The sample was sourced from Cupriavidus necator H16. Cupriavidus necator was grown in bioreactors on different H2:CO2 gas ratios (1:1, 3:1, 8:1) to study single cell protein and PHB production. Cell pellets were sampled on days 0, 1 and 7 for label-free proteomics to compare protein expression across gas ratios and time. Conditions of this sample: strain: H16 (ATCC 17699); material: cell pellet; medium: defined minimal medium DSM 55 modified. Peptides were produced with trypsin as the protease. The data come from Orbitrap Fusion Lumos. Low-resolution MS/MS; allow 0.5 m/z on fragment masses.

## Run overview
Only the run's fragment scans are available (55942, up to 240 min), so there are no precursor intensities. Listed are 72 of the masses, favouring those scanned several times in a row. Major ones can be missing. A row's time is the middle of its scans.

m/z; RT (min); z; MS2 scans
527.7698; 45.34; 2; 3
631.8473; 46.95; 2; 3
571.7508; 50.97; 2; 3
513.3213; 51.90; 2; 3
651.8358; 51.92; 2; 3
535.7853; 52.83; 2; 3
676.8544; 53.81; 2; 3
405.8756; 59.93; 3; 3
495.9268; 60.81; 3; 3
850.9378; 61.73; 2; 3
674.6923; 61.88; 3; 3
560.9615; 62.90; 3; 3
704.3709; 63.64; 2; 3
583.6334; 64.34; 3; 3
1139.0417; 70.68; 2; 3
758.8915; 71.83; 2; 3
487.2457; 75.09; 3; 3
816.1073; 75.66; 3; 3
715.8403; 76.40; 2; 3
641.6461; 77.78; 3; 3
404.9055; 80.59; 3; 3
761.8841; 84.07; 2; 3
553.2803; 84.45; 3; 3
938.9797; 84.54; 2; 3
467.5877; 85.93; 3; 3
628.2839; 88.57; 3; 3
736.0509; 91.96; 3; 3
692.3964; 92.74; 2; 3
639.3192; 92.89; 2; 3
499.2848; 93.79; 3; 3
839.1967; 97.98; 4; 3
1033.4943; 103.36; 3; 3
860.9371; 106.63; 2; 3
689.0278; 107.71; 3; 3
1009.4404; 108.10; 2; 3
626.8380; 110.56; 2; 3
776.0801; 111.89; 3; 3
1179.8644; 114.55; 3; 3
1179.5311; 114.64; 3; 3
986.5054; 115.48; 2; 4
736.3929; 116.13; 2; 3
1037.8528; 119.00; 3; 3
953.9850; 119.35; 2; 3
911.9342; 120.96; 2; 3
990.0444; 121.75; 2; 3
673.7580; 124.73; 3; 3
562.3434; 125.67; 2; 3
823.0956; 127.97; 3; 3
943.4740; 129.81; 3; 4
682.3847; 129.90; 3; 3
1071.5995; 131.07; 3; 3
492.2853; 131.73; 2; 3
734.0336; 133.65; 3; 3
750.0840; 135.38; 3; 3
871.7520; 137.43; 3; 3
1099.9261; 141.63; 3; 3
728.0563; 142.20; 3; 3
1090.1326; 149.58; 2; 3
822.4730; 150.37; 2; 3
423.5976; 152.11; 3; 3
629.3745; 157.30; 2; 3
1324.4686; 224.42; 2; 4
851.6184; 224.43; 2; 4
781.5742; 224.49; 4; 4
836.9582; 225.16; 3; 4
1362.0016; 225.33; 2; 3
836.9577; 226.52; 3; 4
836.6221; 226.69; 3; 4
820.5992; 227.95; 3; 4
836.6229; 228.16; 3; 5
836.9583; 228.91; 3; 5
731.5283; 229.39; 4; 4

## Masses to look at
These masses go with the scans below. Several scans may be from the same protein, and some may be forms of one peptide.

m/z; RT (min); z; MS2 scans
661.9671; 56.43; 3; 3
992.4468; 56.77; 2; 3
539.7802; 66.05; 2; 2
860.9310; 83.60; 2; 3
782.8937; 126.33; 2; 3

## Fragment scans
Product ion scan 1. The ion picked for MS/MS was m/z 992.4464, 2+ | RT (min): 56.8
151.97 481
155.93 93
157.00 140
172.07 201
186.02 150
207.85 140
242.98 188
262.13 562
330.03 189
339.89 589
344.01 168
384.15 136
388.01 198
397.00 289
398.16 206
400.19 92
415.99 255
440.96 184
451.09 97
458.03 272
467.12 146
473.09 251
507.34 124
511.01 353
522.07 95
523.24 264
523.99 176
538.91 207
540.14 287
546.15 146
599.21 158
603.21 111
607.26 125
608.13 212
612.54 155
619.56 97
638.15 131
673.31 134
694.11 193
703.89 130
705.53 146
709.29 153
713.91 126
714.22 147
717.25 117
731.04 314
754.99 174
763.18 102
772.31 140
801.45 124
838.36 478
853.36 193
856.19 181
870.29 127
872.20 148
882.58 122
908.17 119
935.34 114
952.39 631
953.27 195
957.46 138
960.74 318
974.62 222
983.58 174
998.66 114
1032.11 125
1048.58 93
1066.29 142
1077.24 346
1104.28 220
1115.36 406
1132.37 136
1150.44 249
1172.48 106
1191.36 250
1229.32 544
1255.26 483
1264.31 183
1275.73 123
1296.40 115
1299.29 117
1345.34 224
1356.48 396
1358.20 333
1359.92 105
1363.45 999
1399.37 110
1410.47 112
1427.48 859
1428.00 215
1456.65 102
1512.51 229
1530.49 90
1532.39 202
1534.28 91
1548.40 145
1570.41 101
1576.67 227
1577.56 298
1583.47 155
Peak identities: 1255.26 [y11]; 1356.48 [y12]; 1427.48 [y13]; 714.22 [y13^2]; 1583.47 [y15]; 344.01 [b4]; 458.03 [b6]; 1115.36 [b13]; 157.00 [y1-H2O]; 1410.47 [y13-NH3]; 440.96 [b6-NH3]; 540.14 [b7-NH3]; 856.19 [b11-NH3 or y17^2]; 983.58 [p-H2O^2]
Shortlist:
* ASNAGGVATSGLEM[Oxidation]SQNAM[Oxidation]R (confidence 99%)
Source protein: Glutamate dehydrogenase (gdhA2, Q0JZU7)

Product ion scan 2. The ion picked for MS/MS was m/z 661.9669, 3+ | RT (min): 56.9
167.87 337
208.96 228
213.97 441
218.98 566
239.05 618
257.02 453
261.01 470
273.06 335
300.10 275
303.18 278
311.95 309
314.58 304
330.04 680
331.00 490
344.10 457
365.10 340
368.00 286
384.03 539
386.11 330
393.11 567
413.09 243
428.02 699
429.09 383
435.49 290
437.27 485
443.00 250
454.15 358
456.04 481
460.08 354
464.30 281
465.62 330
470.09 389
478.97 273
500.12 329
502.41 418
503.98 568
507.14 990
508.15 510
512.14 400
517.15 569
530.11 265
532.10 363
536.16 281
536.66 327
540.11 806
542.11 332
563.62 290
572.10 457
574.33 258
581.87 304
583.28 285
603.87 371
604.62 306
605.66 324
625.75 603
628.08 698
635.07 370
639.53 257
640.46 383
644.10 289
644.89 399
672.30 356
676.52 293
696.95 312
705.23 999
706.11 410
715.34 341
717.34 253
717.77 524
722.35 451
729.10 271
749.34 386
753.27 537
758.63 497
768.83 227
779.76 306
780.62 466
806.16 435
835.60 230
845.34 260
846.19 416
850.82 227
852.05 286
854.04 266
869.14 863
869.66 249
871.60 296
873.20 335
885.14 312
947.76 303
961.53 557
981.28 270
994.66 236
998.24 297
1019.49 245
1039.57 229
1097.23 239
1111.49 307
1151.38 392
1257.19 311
Peak identities: 393.11 [y3]; 507.14 [y4]; 635.07 [y5]; 722.35 [y6]; 869.14 [y7]; 998.24 [y8]; 1111.49 [y9]; 273.06 [b3]; 344.10 [b4]; 729.10 [b9]; 873.20 [b11]; 437.27 [b11^2]; 981.28 [y8-NH3]; 628.08 [b8 or y11^2]
Shortlist:
* ASNAGGVATSGLEM[Oxidation]SQNAM[Oxidation]R (confidence 99%)
Source protein: Glutamate dehydrogenase (gdhA2, Q0JZU7)

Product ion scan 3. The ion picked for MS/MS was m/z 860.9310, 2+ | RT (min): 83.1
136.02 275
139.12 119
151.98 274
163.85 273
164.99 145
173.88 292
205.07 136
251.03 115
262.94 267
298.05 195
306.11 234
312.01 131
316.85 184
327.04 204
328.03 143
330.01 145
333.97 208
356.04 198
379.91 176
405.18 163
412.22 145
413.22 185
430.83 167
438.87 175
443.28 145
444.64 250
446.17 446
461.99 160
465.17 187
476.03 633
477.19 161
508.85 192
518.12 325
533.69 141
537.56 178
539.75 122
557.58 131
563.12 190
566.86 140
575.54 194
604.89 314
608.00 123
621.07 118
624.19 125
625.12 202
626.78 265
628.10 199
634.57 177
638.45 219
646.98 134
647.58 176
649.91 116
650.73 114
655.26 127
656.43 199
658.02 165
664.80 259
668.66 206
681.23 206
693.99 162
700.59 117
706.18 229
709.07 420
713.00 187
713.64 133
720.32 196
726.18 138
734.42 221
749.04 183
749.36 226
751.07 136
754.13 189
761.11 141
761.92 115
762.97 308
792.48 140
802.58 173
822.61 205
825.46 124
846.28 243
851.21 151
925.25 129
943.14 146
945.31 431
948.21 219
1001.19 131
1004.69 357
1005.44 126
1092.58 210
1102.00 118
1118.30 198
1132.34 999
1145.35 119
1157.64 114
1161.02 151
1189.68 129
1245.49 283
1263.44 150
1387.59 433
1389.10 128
Peak identities: 446.17 [y4]; 846.28 [y8]; 1132.34 [y11]; 566.86 [y11^2]; 1245.49 [y12]; 1387.59 [y14]; 262.94 [b2]; 333.97 [b3]; 476.03 [b5]; 477.19 [b5 M+1]
Shortlist:
* M[Oxidation]DAAALQSAGITEGTIR (confidence 99%)
Source protein: O-Acetylhomoserine sulfhydrylase (metY1, Q0KC18)

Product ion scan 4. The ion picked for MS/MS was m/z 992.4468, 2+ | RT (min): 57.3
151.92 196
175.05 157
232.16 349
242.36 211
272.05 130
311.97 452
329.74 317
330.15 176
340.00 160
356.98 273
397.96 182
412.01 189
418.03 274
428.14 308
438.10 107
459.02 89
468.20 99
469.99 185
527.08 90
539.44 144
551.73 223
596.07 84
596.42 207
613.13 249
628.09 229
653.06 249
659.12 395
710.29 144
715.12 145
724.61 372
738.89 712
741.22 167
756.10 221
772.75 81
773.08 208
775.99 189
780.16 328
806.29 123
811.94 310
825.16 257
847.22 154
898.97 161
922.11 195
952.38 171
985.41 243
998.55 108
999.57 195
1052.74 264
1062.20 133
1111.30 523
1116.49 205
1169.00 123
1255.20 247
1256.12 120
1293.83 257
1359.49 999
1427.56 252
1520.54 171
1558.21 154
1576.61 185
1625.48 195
Peak identities: 175.05 [y1]; 1111.30 [y9]; 1255.20 [y11]; 1427.56 [y13]; 628.09 [b8]; 811.94 [y16-H2O^2]; 1256.12 [y11 M+1]
Shortlist:
* ASNAGGVATSGLEM[Oxidation]SQNAM[Oxidation]R (confidence 90%)
Source protein: Glutamate dehydrogenase (gdhA2, Q0JZU7)

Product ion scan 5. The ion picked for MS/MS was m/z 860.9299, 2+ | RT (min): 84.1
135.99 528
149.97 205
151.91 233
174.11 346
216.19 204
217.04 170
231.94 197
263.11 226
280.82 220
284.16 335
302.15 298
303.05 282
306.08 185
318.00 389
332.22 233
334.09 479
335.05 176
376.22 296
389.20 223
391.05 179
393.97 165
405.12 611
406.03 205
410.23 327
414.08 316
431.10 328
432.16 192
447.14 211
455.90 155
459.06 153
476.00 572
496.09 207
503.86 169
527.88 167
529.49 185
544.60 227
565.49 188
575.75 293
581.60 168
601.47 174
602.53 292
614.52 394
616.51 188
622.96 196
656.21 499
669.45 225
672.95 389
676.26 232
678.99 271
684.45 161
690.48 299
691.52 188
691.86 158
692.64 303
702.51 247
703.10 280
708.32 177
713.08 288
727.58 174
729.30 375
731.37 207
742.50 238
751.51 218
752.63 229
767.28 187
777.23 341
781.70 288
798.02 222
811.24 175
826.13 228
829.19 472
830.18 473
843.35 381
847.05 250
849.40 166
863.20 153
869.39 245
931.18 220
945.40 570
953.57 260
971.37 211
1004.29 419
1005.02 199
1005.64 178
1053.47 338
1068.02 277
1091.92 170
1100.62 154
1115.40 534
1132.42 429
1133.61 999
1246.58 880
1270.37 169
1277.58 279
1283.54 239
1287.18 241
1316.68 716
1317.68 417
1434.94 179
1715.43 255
The same precursor as scan 3. Recurring here: that scan's b2, b3, b5 and y11.
Peak identities: 389.20 [y3]; 676.26 [y6]; 1004.29 [y10]; 1132.42 [y11]; 1316.68 [y13]; 263.11 [b2]; 334.09 [b3]; 405.12 [b4]; 476.00 [b5]; 306.08 [a3]; 406.03 [b4 M+1]; 1317.68 [y13 M+1]
Shortlist:
* M[Oxidation]DAAALQSAGITEGTIR (confidence 99%)
Source protein: O-Acetylhomoserine sulfhydrylase (metY1, Q0KC18)

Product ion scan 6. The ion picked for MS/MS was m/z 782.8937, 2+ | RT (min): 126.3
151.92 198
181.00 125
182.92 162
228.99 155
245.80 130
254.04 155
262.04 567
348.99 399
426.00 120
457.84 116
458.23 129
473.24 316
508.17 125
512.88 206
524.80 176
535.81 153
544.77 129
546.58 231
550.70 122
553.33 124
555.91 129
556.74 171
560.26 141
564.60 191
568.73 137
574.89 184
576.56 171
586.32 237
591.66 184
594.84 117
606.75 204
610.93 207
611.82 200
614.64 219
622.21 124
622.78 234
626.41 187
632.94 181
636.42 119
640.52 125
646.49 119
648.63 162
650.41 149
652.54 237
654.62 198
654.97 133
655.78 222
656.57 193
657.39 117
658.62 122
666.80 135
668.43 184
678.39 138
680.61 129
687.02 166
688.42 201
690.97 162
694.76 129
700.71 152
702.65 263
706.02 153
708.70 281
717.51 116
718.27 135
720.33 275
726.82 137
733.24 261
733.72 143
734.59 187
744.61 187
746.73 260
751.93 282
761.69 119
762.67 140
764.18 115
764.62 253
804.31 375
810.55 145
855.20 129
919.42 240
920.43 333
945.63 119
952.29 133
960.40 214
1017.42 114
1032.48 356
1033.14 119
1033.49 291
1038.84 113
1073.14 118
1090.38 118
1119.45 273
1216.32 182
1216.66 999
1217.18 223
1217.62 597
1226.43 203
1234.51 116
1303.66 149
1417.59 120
Peak identities: 473.24 [y5]; 586.32 [y6]; 804.31 [y8]; 919.42 [y9]; 1032.48 [y10]; 1119.45 [y11]; 560.26 [y11^2]; 1216.66 [y12]; 1303.66 [y13]; 1417.59 [y14]; 262.04 [b2]; 348.99 [b3]; 733.24 [y7 or a7]
Shortlist:
* M[Oxidation]NSPSLDAFLAGVAR (confidence 99%)
Source protein: Glutamate dehydrogenase (gdhA2, Q0JZU7)

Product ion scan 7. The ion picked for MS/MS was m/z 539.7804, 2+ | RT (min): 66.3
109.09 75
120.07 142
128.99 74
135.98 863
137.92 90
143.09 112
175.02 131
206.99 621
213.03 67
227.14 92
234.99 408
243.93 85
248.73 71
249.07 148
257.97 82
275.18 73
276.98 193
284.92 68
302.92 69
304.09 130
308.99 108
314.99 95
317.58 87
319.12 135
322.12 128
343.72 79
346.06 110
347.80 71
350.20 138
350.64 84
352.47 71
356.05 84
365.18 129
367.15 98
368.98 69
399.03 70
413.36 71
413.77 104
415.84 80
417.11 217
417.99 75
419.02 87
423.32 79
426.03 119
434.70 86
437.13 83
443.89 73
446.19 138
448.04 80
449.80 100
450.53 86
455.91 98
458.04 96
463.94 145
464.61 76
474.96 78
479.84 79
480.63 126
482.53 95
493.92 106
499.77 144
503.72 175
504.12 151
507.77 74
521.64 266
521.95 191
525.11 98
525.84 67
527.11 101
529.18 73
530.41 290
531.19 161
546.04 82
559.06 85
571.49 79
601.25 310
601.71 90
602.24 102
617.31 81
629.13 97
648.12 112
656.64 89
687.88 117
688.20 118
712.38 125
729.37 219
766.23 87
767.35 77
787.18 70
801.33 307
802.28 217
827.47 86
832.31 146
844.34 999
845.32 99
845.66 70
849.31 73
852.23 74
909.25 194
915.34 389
Peak identities: 175.02 [y1]; 304.09 [y2]; 417.11 [y3]; 601.25 [y5]; 729.37 [y6]; 365.18 [y6^2]; 844.34 [y7]; 915.34 [y8]; 234.99 [b2]; 206.99 [a2]; 322.12 [a3]; 417.99 [y3 M+1]; 845.32 [y7 M+1]
Shortlist:
* YADQALLER (confidence 99%)
Source protein: Glutamate dehydrogenase (gdhA2, Q0JZU7)

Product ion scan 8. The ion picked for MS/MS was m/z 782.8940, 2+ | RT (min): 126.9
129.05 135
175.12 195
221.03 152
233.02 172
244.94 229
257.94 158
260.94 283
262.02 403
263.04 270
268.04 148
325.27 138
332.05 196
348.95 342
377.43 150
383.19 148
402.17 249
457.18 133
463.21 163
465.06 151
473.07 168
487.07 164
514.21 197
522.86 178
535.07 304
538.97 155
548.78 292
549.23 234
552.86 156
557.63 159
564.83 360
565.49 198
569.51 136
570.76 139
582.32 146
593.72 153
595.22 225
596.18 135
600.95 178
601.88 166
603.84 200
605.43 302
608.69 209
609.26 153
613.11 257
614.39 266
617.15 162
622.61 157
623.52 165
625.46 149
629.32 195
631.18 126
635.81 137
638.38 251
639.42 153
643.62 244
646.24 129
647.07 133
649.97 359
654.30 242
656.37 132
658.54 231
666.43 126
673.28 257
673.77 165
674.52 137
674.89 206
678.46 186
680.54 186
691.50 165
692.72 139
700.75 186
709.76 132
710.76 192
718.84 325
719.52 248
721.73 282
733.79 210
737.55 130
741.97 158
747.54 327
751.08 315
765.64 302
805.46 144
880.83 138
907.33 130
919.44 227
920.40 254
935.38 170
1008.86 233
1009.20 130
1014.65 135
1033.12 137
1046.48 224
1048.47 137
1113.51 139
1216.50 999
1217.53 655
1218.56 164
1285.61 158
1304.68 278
The same precursor as scan 6. Shared peaks include that scan's b2, b3, y5, y9 and y12.
Peak identities: 175.12 [y1]; 402.17 [y4]; 473.07 [y5]; 919.44 [y9]; 1216.50 [y12]; 262.02 [b2]; 348.95 [b3]; 646.24 [b6]; 244.94 [b2-NH3]; 332.05 [b3-NH3]; 1217.53 [y12 M+1]
Shortlist:
* M[Oxidation]NSPSLDAFLAGVAR (confidence 99%)
Source protein: Glutamate dehydrogenase (gdhA2, Q0JZU7)

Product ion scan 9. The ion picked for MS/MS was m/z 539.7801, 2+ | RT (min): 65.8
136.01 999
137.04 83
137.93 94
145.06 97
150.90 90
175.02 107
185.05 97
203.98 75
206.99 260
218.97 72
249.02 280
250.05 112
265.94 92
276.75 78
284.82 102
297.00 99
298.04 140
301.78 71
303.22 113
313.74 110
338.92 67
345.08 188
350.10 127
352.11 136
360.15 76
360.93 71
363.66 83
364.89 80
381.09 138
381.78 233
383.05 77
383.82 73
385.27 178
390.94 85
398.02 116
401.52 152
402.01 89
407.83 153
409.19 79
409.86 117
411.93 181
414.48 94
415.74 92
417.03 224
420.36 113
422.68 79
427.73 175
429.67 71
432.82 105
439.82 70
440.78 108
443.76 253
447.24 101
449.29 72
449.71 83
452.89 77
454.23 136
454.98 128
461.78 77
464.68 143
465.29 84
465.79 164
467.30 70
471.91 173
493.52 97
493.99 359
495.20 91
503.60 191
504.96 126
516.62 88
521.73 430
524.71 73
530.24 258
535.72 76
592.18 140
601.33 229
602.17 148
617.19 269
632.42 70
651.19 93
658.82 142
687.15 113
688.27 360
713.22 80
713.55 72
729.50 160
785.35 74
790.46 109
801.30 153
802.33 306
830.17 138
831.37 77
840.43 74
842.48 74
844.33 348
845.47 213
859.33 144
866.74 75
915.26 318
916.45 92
Same precursor as scan 7. Recurring here: scan 7's y1, y3, y5, y6, y7 and y8.
Peak identities: 175.02 [y1]; 417.03 [y3]; 530.24 [y4]; 601.33 [y5]; 729.50 [y6]; 844.33 [y7]; 422.68 [y7^2]; 915.26 [y8]; 350.10 [b3]; 206.99 [a2]; 845.47 [y7 M+1]; 916.45 [y8 M+1]
Shortlist:
* YADQALLER (confidence 99%)
Source protein: Glutamate dehydrogenase (gdhA2, Q0JZU7)

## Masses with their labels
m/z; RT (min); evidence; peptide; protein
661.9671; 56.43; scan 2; ASNAGGVATSGLEM[Oxidation]SQNAM[Oxidation]R; gdhA2
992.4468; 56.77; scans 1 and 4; ASNAGGVATSGLEM[Oxidation]SQNAM[Oxidation]R; gdhA2
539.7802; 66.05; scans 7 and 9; YADQALLER; gdhA2
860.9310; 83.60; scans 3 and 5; M[Oxidation]DAAALQSAGITEGTIR; metY1
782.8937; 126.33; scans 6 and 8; M[Oxidation]NSPSLDAFLAGVAR; gdhA2

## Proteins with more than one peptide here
- Scans 1, 2, 4, 6, 7, 8 and 9: 3 peptides of Glutamate dehydrogenase (gdhA2, Q0JZU7). These scans cover residues 1-15, 44-52 and 370-389 of its 447 residues.